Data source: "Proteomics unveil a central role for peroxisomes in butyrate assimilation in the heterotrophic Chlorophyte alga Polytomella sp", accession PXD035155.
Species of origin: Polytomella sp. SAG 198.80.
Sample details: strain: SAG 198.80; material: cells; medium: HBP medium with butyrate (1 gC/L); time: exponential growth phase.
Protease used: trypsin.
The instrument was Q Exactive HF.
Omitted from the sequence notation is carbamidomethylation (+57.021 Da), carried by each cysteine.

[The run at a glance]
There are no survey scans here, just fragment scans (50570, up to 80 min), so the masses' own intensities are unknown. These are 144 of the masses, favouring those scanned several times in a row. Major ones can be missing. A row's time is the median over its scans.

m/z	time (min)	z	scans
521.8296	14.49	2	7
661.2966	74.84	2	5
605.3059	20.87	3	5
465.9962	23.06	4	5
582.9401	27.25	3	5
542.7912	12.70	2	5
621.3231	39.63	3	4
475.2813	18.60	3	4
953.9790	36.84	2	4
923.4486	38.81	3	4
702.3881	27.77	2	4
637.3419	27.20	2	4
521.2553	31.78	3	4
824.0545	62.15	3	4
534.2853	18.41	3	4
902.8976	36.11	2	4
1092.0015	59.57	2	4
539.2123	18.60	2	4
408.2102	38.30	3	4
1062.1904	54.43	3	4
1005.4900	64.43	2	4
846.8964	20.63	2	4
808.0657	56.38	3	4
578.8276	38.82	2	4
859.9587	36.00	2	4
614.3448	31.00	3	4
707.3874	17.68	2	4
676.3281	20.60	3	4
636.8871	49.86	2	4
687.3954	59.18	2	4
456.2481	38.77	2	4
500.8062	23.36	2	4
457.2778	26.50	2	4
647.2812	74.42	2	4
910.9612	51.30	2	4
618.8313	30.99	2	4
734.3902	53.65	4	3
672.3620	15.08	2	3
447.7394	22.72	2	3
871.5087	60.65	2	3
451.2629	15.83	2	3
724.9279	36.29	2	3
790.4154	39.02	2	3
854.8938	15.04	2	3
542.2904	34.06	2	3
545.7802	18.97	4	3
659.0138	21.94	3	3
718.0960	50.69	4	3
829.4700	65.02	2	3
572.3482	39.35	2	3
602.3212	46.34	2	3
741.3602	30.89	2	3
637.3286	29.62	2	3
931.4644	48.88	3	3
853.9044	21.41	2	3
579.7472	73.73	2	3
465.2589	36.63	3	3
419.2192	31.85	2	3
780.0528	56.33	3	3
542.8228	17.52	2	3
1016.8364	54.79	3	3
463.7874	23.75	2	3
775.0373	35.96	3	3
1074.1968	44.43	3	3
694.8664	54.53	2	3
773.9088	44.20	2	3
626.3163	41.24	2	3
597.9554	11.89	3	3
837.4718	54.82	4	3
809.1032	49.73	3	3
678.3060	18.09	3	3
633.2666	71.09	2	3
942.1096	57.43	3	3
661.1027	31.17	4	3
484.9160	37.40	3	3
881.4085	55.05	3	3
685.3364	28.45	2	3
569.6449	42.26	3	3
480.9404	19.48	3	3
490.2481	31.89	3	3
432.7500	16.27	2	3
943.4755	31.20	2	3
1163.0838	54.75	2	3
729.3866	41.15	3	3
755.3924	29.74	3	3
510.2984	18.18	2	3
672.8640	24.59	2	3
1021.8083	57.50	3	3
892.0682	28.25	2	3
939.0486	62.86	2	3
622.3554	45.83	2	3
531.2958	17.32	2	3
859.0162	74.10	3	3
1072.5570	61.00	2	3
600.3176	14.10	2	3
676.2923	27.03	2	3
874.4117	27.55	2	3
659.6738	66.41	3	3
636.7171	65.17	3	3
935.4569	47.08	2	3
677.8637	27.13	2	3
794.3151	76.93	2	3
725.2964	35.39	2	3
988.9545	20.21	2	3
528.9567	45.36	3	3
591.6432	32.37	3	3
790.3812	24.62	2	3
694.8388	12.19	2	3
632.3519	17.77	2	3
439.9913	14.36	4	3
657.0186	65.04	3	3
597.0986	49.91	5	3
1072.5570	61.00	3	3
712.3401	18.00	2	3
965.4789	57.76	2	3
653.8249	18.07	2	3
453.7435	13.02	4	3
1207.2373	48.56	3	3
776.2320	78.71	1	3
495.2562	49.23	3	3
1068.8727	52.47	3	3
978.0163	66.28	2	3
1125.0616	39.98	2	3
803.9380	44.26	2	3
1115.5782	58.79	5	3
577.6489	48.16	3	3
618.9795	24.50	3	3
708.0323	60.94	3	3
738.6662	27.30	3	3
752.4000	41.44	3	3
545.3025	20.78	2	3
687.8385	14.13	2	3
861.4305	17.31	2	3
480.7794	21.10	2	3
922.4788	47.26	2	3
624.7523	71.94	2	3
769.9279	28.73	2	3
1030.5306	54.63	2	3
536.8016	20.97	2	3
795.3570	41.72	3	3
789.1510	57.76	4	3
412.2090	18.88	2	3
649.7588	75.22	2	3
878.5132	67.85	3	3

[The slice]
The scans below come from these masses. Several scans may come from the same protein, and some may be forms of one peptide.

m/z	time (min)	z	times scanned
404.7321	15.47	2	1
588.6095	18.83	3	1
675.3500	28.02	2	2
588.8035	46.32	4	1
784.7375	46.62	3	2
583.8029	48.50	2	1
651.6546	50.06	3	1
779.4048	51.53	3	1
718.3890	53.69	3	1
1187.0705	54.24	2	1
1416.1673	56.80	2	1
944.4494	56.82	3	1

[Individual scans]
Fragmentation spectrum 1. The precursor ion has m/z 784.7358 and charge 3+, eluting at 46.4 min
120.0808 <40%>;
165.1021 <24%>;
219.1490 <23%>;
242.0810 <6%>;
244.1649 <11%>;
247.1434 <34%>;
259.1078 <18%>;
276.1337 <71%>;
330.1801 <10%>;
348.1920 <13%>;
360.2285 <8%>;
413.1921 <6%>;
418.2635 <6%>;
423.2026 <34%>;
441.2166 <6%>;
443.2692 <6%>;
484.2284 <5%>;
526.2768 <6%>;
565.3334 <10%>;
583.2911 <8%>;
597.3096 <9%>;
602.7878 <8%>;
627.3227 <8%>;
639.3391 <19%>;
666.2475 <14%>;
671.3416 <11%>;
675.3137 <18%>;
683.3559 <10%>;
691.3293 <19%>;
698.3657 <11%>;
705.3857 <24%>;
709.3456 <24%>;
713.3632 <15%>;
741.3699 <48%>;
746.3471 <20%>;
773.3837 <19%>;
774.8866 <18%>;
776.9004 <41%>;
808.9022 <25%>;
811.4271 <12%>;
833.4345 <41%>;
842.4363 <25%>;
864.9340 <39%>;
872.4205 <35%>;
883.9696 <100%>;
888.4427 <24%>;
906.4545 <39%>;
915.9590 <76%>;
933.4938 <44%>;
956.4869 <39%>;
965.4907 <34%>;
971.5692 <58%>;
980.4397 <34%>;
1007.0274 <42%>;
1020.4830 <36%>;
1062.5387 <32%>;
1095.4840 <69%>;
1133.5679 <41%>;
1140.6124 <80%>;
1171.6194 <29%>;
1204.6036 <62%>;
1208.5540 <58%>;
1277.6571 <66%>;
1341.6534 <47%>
Possible sequences:
1) FQFVTLAGFHALNHGM[Oxidation]FSLAK (very high)
Assigned peaks: y4 at 418.2635; y5 at 565.3334; y8 at 906.4545; y9 at 1020.4830; y10 at 1133.5679; y11 at 1204.6036; y12 at 1341.6534; y12++ at 671.3416; y14++ at 773.3837; y15++ at 808.9022; y17++ at 915.9590; y18++ at 965.4907; b2 at 276.1337; b3 at 423.2026; y7-CH4SO at 705.3857; y8-H2O at 888.4427; y11-CH4SO at 1140.6124; y12-CH4SO++ at 639.3391; y15-CH4SO++ at 776.9004; y17-CH4SO++ at 883.9696; y18-H2O++ at 956.4869; b2-NH3 at 259.1078; int(FVT-H2O) at 330.1801; int(FVT) at 348.1920; int(AGFH) at 413.1921; imm(F) at 120.0808

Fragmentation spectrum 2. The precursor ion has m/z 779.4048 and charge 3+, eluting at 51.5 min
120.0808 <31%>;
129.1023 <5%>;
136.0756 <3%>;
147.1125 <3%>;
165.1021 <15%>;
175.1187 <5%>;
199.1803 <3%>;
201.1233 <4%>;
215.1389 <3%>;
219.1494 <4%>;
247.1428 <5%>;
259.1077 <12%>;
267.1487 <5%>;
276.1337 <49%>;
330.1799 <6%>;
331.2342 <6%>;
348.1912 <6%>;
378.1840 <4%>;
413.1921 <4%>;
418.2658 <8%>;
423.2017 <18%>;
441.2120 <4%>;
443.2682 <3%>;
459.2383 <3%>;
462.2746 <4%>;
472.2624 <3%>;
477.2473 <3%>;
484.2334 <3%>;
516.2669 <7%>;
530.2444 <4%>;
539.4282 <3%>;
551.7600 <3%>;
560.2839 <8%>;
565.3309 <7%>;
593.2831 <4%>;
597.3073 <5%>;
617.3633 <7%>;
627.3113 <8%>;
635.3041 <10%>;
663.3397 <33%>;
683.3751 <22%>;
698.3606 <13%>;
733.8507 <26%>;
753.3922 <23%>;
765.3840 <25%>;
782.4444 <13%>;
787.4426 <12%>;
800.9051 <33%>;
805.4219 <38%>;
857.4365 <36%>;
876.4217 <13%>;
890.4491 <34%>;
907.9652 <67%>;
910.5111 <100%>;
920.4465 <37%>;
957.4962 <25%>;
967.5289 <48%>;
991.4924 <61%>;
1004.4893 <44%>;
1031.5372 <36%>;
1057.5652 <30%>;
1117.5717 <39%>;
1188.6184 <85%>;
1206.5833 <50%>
Relative to scan 1, the neutral mass is about 15.99 Da lighter. The peaks in common include scan 1's b2, b3, y4 and y5. Shifted by that mass, divided by the ion's charge: scan 1's y8 to 890.4491, y9 to 1004.4893, y10 to 1117.5717, y11 to 1188.6184, y12++ to 663.3397.
Possible sequences:
1) FQFVTLAGFHALNHGMFSLAK (very high)
Assigned peaks: y1 at 147.1125; y3 at 331.2342; y4 at 418.2658; y5 at 565.3309; y7 at 753.3922; y8 at 890.4491; y9 at 1004.4893; y10 at 1117.5717; y11 at 1188.6184; y12++ at 663.3397; y14++ at 765.3840; y15++ at 800.9051; y16++ at 857.4365; y17++ at 907.9652; y18++ at 957.4962; b2 at 276.1337; b3 at 423.2017; y1-H2O at 129.1023; y2-NH3 at 201.1233; b2-NH3 at 259.1077; int(TL) at 215.1389; int(FV-CO) at 219.1494; int(FV) at 247.1428; int(FVT-H2O) at 330.1799; int(FVT) at 348.1912; int(AGFH) at 413.1921; imm(F) at 120.0808

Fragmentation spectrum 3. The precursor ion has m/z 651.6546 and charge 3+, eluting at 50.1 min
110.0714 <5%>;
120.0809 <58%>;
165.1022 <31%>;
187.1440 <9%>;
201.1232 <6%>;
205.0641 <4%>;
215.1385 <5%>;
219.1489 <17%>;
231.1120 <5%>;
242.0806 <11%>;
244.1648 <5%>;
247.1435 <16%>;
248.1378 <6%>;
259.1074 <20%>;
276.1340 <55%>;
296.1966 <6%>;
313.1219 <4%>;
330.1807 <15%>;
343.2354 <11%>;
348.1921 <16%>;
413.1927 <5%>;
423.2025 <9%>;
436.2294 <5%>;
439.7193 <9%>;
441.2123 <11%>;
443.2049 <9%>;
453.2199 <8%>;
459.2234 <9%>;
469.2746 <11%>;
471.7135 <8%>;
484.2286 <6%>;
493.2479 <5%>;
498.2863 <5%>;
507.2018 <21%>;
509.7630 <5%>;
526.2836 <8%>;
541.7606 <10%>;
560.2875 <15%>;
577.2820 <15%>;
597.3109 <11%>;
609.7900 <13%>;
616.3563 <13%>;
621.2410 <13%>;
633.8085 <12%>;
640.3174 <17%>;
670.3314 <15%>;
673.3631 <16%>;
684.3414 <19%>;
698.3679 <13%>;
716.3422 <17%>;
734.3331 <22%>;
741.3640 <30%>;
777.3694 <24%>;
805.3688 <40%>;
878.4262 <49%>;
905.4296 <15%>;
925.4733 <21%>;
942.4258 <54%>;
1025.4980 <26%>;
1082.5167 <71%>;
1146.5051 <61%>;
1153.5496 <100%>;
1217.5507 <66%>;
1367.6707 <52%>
Relative to scan 1, the neutral mass is about 399.24 Da lighter. The peaks in common include scan 1's b2 and b3. Shifted by that mass: scan 1's y8 to 507.2018 (y4 here), y9 to 621.2410 (y5 here), y10 to 734.3331 (y6 here), y11 to 805.3688 (y7 here), y12 to 942.4258 (y8 here).
Possible sequences:
1) FQFVTLAGFHALNHGM[Oxidation]F (very high)
Assigned peaks: y2 at 313.1219; y4 at 507.2018; y5 at 621.2410; y6 at 734.3331; y7 at 805.3688; y8 at 942.4258; y8++ at 471.7135; y10 at 1146.5051; y11 at 1217.5507; y13++ at 716.3422; b2 at 276.1340; b3 at 423.2025; y4-CH4SO at 443.2049; y6-CH4SO at 670.3314; y7-CH4SO at 741.3640; y8-CH4SO at 878.4262; y8-CH4SO++ at 439.7193; y9-CH4SO at 1025.4980; y10-CH4SO at 1082.5167; y11-CH4SO at 1153.5496; y13-CH4SO++ at 684.3414; b2-NH3 at 259.1074; a2 at 248.1378; int(FVT-H2O) at 330.1807; int(FVT) at 348.1921; int(AGFH) at 413.1927; int(HALN) at 436.2294; imm(H) at 110.0714; imm(F) at 120.0809

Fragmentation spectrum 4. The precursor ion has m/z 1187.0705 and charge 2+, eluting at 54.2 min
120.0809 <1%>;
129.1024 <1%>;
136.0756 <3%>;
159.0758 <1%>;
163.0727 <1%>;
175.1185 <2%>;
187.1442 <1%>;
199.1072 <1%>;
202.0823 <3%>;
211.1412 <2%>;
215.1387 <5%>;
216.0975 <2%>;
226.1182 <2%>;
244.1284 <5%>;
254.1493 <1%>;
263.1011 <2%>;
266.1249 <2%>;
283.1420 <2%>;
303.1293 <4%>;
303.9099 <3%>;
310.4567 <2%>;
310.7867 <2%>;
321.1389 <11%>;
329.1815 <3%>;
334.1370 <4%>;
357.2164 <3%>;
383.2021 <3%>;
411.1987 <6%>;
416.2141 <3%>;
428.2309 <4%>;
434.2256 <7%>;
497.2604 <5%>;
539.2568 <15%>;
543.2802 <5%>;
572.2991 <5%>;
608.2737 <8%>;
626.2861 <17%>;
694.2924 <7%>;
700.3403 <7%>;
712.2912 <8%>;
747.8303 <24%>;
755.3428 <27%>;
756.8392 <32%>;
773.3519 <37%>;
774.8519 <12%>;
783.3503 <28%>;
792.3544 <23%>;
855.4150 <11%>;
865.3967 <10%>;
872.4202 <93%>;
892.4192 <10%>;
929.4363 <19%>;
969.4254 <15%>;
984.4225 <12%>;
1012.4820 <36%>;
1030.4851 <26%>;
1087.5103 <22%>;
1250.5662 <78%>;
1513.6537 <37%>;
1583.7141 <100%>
Possible sequences:
1) ATTHQSFVGTGYFDAISGVITGGS (very high)
Assigned peaks: y2 at 163.0727; y4 at 321.1389; y5 at 434.2256; b4 at 411.1987; b5 at 539.2568; b6 at 626.2861; b7 at 773.3519; b8 at 872.4202; b9 at 929.4363; b10 at 1030.4851; b11 at 1087.5103; b12 at 1250.5662; b14++ at 756.8392; b15 at 1583.7141; b15++ at 792.3544; b17++ at 892.4192; y3-H2O at 202.0823; y4-H2O at 303.1293; y5-H2O at 416.2141; y7-H2O at 572.2991; b6-H2O at 608.2737; b7-H2O at 755.3428; b8-NH3 at 855.4150; b10-H2O at 1012.4820; b14-H2O++ at 747.8303; b15-H2O++ at 783.3503; a4 at 383.2021; int(GT) at 159.0758; int(IT-CO) at 187.1442; int(IT) at 215.1387; int(QS) at 216.0975; int(SGV-H2O) at 226.1182; int(SGV) at 244.1284; int(FD) at 263.1011; int(HQ) at 266.1249; int(AISG) at 329.1815; int(FDA) at 334.1370; imm(F) at 120.0809; imm(Y) at 136.0756

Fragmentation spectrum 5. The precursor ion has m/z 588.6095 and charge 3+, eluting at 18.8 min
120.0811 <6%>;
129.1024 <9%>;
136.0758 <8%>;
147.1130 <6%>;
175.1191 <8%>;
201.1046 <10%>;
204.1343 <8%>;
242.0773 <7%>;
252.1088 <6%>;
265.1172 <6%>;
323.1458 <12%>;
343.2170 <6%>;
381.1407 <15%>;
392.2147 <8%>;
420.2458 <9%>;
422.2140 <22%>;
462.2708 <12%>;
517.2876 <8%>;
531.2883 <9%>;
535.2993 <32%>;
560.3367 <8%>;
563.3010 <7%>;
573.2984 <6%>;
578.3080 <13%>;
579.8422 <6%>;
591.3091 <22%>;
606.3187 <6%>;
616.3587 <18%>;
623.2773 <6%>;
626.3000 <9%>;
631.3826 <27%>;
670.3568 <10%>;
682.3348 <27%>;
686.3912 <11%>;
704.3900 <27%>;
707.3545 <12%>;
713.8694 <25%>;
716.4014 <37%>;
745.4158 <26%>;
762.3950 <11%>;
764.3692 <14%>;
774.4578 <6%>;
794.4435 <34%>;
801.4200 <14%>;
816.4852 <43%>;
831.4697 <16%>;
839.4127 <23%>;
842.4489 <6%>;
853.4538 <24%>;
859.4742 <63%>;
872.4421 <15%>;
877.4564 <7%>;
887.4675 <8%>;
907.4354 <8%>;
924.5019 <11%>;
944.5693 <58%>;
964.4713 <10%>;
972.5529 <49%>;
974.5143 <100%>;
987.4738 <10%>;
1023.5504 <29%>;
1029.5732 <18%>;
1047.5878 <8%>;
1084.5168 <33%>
Possible sequences:
1) EYAETGM[Oxidation]TAYATLQAK (high)
Assigned peaks: y1 at 147.1130; y5 at 560.3367; y6 at 631.3826; y7 at 794.4435; y1-H2O at 129.1024; a2 at 265.1172; imm(Y) at 136.0758

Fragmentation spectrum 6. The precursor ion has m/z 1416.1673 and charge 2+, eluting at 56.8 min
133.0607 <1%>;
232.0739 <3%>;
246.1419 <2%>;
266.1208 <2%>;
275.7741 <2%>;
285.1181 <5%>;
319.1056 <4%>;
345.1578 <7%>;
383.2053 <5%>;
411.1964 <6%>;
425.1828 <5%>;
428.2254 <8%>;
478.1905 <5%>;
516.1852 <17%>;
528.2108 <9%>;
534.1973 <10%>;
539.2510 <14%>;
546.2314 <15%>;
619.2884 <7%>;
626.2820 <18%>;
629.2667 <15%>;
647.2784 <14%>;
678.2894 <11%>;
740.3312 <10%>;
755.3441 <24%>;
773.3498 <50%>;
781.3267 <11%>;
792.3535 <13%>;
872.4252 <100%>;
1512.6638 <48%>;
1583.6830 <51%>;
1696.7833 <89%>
Relative to scan 4, the neutral mass is about 458.19 Da heavier. The peaks in common include that scan's b4, b5, b6, b7, b8, b15 and b15++.
Possible sequences:
1) ATTHQSFVGTGYFDAISGVITGGSCALN (high)
Assigned peaks: y1 at 133.0607; y2 at 246.1419; y7 at 678.2894; b4 at 411.1964; b5 at 539.2510; b6 at 626.2820; b7 at 773.3498; b8 at 872.4252; b14 at 1512.6638; b15 at 1583.6830; b15++ at 792.3535; b16 at 1696.7833; y5-H2O at 546.2314; b7-H2O at 755.3441; int(CA) at 232.0739; int(HQ) at 266.1208; int(SCA) at 319.1056; int(CAL) at 345.1578

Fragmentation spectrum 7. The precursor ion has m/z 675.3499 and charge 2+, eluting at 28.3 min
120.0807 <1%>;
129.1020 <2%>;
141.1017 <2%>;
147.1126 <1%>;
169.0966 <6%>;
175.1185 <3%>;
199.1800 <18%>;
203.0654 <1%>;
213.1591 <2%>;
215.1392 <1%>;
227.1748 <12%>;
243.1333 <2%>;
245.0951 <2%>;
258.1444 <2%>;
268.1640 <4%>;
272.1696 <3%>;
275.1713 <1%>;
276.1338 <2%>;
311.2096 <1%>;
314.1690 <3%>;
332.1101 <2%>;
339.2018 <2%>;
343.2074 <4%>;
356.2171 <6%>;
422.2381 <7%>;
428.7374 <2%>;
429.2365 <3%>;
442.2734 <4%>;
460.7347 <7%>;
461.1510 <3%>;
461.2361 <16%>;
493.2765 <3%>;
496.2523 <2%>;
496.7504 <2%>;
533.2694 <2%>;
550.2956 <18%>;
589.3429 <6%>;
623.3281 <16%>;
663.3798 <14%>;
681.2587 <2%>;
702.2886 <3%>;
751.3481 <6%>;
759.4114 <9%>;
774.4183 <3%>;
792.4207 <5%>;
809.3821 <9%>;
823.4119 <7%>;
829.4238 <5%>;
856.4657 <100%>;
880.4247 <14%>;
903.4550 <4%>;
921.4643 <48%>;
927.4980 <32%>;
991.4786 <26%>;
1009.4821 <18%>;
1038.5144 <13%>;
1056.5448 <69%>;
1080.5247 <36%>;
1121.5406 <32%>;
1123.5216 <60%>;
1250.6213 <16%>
Possible sequences:
1) LLTDDEIGAFQK (very high)
Assigned peaks: y1 at 147.1126; y2 at 275.1713; y3 at 422.2381; y4 at 493.2765; y5 at 550.2956; y6 at 663.3798; y7 at 792.4207; y10 at 1123.5216; b2 at 227.1748; y1-H2O at 129.1020; y2-NH3 at 258.1444; y5-NH3 at 533.2694; y7-H2O at 774.4183; a2 at 199.1800; int(GAF) at 276.1338; int(TDD) at 332.1101; int(TDDE) at 461.1510; imm(F) at 120.0807
Probable co-eluting peptide: ILEAPM[Oxidation]SFVAPR/2 at m/z 673.86, with y1 at 175.1185; y2 at 272.1696; y3 at 343.2074; b3 at 356.2171; y4 at 442.2734; y5 at 589.3429; y7 at 823.4119

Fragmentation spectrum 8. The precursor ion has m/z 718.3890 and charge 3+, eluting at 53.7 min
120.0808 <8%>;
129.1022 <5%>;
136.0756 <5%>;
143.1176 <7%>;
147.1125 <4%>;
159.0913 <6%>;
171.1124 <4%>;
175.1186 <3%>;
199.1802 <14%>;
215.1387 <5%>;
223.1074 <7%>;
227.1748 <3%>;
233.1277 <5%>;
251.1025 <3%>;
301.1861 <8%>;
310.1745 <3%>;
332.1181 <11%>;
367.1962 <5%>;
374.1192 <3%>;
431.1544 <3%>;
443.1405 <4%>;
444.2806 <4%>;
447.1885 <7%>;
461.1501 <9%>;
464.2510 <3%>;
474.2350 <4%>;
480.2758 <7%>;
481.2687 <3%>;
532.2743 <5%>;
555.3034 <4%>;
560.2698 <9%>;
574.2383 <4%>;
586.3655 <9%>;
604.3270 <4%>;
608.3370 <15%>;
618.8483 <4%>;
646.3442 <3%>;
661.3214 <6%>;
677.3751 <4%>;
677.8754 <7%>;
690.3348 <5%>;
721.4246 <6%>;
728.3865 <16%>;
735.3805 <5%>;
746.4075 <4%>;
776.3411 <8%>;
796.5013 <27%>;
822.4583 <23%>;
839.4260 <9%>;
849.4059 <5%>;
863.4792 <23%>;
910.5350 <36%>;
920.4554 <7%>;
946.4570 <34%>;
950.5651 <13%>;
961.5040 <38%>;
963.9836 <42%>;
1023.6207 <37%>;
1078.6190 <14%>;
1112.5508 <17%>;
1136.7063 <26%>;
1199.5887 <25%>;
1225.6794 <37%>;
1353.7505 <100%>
Possible sequences: unidentified

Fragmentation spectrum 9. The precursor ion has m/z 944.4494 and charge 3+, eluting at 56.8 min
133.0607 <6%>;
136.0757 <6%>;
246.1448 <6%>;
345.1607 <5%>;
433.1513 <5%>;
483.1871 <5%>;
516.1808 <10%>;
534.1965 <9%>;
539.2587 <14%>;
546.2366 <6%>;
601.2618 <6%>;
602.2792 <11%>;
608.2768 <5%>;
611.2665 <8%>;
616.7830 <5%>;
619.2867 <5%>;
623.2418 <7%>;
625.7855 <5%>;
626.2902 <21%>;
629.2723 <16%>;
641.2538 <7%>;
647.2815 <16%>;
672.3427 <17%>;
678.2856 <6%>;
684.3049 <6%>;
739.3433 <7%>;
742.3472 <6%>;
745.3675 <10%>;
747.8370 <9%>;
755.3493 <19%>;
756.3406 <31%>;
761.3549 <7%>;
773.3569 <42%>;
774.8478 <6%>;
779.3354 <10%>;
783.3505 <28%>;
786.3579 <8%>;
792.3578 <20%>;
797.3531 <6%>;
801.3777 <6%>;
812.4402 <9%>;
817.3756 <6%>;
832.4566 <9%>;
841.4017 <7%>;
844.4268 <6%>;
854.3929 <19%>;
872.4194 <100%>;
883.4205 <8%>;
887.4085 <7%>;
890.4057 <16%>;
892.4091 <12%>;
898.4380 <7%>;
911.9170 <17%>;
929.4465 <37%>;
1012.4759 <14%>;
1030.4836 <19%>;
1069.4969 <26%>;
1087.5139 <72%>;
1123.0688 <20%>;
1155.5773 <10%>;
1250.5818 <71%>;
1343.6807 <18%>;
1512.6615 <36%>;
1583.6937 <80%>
Same neutral mass as scan 6, in a different charge state and at about the same time. The peaks in common include scan 6's b7, b8, b14, b15, b15++, y1, y2 and y7.
Possible sequences:
1) ATTHQSFVGTGYFDAISGVITGGSCALN (very high)
Assigned peaks: y1 at 133.0607; y2 at 246.1448; y7 at 678.2856; y8 at 779.3354; y9 at 892.4091; b5 at 539.2587; b6 at 626.2902; b7 at 773.3569; b8 at 872.4194; b9 at 929.4465; b10 at 1030.4836; b11 at 1087.5139; b12 at 1250.5818; b12++ at 625.7855; b14 at 1512.6615; b15 at 1583.6937; b15++ at 792.3578; y5-H2O at 546.2366; b6-H2O at 608.2768; b7-H2O at 755.3493; b7-NH3 at 756.3406; b10-H2O at 1012.4759; b11-H2O at 1069.4969; b12-H2O++ at 616.7830; b14-H2O++ at 747.8370; b15-H2O++ at 783.3505; b17-H2O++ at 883.4205; b18-H2O++ at 911.9170; a8 at 844.4268; int(CAL) at 345.1607; int(GYFD) at 483.1871; imm(Y) at 136.0757

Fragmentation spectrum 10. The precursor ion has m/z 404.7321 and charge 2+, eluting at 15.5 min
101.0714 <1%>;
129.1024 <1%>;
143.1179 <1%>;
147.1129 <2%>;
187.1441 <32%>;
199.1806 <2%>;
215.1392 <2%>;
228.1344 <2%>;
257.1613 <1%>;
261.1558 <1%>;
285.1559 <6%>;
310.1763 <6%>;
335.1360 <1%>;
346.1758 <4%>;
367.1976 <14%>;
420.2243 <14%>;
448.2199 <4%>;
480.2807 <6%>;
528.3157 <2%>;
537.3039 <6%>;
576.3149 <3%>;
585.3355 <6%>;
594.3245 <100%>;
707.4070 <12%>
Possible sequences:
1) TLGGLGYK (very high)
Assigned peaks: y1 at 147.1129; y2 at 310.1763; y3 at 367.1976; y4 at 480.2807; y5 at 537.3039; y6 at 594.3245; y7 at 707.4070; b2 at 215.1392; y1-H2O at 129.1024; a2 at 187.1441; int(LGG) at 228.1344; int(GGLG) at 285.1559

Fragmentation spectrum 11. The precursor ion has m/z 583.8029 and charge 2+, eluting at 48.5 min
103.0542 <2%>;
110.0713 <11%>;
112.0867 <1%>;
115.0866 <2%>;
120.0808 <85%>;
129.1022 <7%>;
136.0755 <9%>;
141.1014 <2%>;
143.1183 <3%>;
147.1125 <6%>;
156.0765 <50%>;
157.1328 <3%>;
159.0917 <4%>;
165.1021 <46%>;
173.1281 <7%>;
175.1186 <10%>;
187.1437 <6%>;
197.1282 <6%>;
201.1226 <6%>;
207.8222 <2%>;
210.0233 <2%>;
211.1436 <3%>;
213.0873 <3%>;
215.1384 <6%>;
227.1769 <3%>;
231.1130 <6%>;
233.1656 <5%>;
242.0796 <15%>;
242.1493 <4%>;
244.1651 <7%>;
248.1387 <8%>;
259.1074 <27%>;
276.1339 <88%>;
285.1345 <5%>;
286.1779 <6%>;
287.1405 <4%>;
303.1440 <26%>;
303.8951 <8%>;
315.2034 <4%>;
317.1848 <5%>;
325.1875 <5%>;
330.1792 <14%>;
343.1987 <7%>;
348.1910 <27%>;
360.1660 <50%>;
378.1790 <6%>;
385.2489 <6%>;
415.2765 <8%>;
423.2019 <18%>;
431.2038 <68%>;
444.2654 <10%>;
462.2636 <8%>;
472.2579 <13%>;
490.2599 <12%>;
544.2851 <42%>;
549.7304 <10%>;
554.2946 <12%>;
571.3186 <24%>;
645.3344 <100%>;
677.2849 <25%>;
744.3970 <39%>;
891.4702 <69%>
Against scan 3, the neutral mass is about 786.35 Da lighter. The peaks in common include that scan's b2 and b3. Shifted by that mass: scan 3's y8 to 156.0765 (y1 here), y11 to 431.2038 (y4 here).
Possible sequences:
1) FQFVTLAGFH (very high)
Assigned peaks: y1 at 156.0765; y2 at 303.1440; y3 at 360.1660; y4 at 431.2038; y5 at 544.2851; y6 at 645.3344; y7 at 744.3970; y8 at 891.4702; b2 at 276.1339; b3 at 423.2019; y2-H2O at 285.1345; b2-NH3 at 259.1074; a2 at 248.1387; int(VT-CO) at 173.1281; int(TL-CO) at 187.1437; int(TL-H2O) at 197.1282; int(VT) at 201.1226; int(TL) at 215.1384; int(LAG) at 242.1493; int(TLA) at 286.1779; int(FVT-H2O) at 330.1792; int(TLAG) at 343.1987; int(FVT) at 348.1910; imm(H) at 110.0713; imm(F) at 120.0808

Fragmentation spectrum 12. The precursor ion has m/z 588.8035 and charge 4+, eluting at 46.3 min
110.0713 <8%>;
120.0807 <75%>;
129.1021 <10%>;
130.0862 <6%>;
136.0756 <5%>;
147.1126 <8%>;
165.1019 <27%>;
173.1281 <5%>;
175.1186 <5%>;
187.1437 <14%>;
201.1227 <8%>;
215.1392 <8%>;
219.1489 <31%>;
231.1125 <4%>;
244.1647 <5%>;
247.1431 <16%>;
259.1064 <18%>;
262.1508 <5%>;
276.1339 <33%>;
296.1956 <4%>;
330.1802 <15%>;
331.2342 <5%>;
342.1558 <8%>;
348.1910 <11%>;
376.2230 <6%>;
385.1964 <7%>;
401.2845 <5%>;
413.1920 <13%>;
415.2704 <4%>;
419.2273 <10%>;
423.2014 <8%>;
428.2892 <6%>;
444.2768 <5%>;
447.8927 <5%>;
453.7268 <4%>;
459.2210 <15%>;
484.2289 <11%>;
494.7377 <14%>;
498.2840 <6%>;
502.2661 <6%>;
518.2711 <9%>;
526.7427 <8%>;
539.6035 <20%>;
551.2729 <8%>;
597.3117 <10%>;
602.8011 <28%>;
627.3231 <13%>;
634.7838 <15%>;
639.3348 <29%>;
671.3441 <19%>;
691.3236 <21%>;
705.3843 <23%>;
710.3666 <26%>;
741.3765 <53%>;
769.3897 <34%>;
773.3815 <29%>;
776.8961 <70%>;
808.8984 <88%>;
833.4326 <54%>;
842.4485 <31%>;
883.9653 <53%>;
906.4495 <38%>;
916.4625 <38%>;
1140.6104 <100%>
The same neutral mass as scan 1, in a different charge state and at about the same time. Shared peaks include that scan's b2, b3, y8, y12++, y14++ and y15++.
Possible sequences:
1) FQFVTLAGFHALNHGM[Oxidation]FSLAK (very high)
Assigned peaks: y1 at 147.1126; y3 at 331.2342; y7 at 769.3897; y7++ at 385.1964; y8 at 906.4495; y8++ at 453.7268; y11++ at 602.8011; y12++ at 671.3441; y12+++ at 447.8927; y14++ at 773.3815; y15++ at 808.8984; y15+++ at 539.6035; b2 at 276.1339; b3 at 423.2014; y1-H2O at 129.1021; y1-NH3 at 130.0862; y2-NH3 at 201.1227; y8-CH4SO at 842.4485; y11-CH4SO at 1140.6104; y12-CH4SO++ at 639.3348; b2-NH3 at 259.1064; int(FVT-H2O) at 330.1802; int(GFH) at 342.1558; int(FVT) at 348.1910; int(AGFH) at 413.1920; int(FSLA) at 419.2273; imm(H) at 110.0713; imm(F) at 120.0807

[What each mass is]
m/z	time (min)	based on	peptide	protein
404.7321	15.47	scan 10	TLGGLGYK	Isocitrate lyase (A0A7S0YDB3)
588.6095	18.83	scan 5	EYAETGM[Oxidation]TAYATLQAK	Isocitrate lyase (A0A7S0YDB3)
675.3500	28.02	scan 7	LLTDDEIGAFQK	Isocitrate lyase (A0A7S0YDB3)
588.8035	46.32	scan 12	FQFVTLAGFHALNHGM[Oxidation]FSLAK	Isocitrate lyase (A0A7S0YDB3)
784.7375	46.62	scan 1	FQFVTLAGFHALNHGM[Oxidation]FSLAK	Isocitrate lyase (A0A7S0YDB3)
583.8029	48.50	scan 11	FQFVTLAGFH	Isocitrate lyase (A0A7S0YDB3)
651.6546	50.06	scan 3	FQFVTLAGFHALNHGM[Oxidation]F	Isocitrate lyase (A0A7S0YDB3)
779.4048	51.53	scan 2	FQFVTLAGFHALNHGMFSLAK	Isocitrate lyase (A0A7S0YDB3)
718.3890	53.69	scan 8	not assigned	-
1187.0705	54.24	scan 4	ATTHQSFVGTGYFDAISGVITGGS	Isocitrate lyase (A0A7S0YDB3)
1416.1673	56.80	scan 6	ATTHQSFVGTGYFDAISGVITGGSCALN	Isocitrate lyase (A0A7S0YDB3)
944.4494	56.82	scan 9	ATTHQSFVGTGYFDAISGVITGGSCALN	Isocitrate lyase (A0A7S0YDB3)

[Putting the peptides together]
- Scans 1, 2, 3, 4, 5, 6, 7, 9, 10, 11 and 12: 8 peptides of Isocitrate lyase (PPAR00522_LOCUS6381, A0A7S0YDB3, Polytomella parva). These scans cover residues 85-141 and 152-179 of its 186 residues.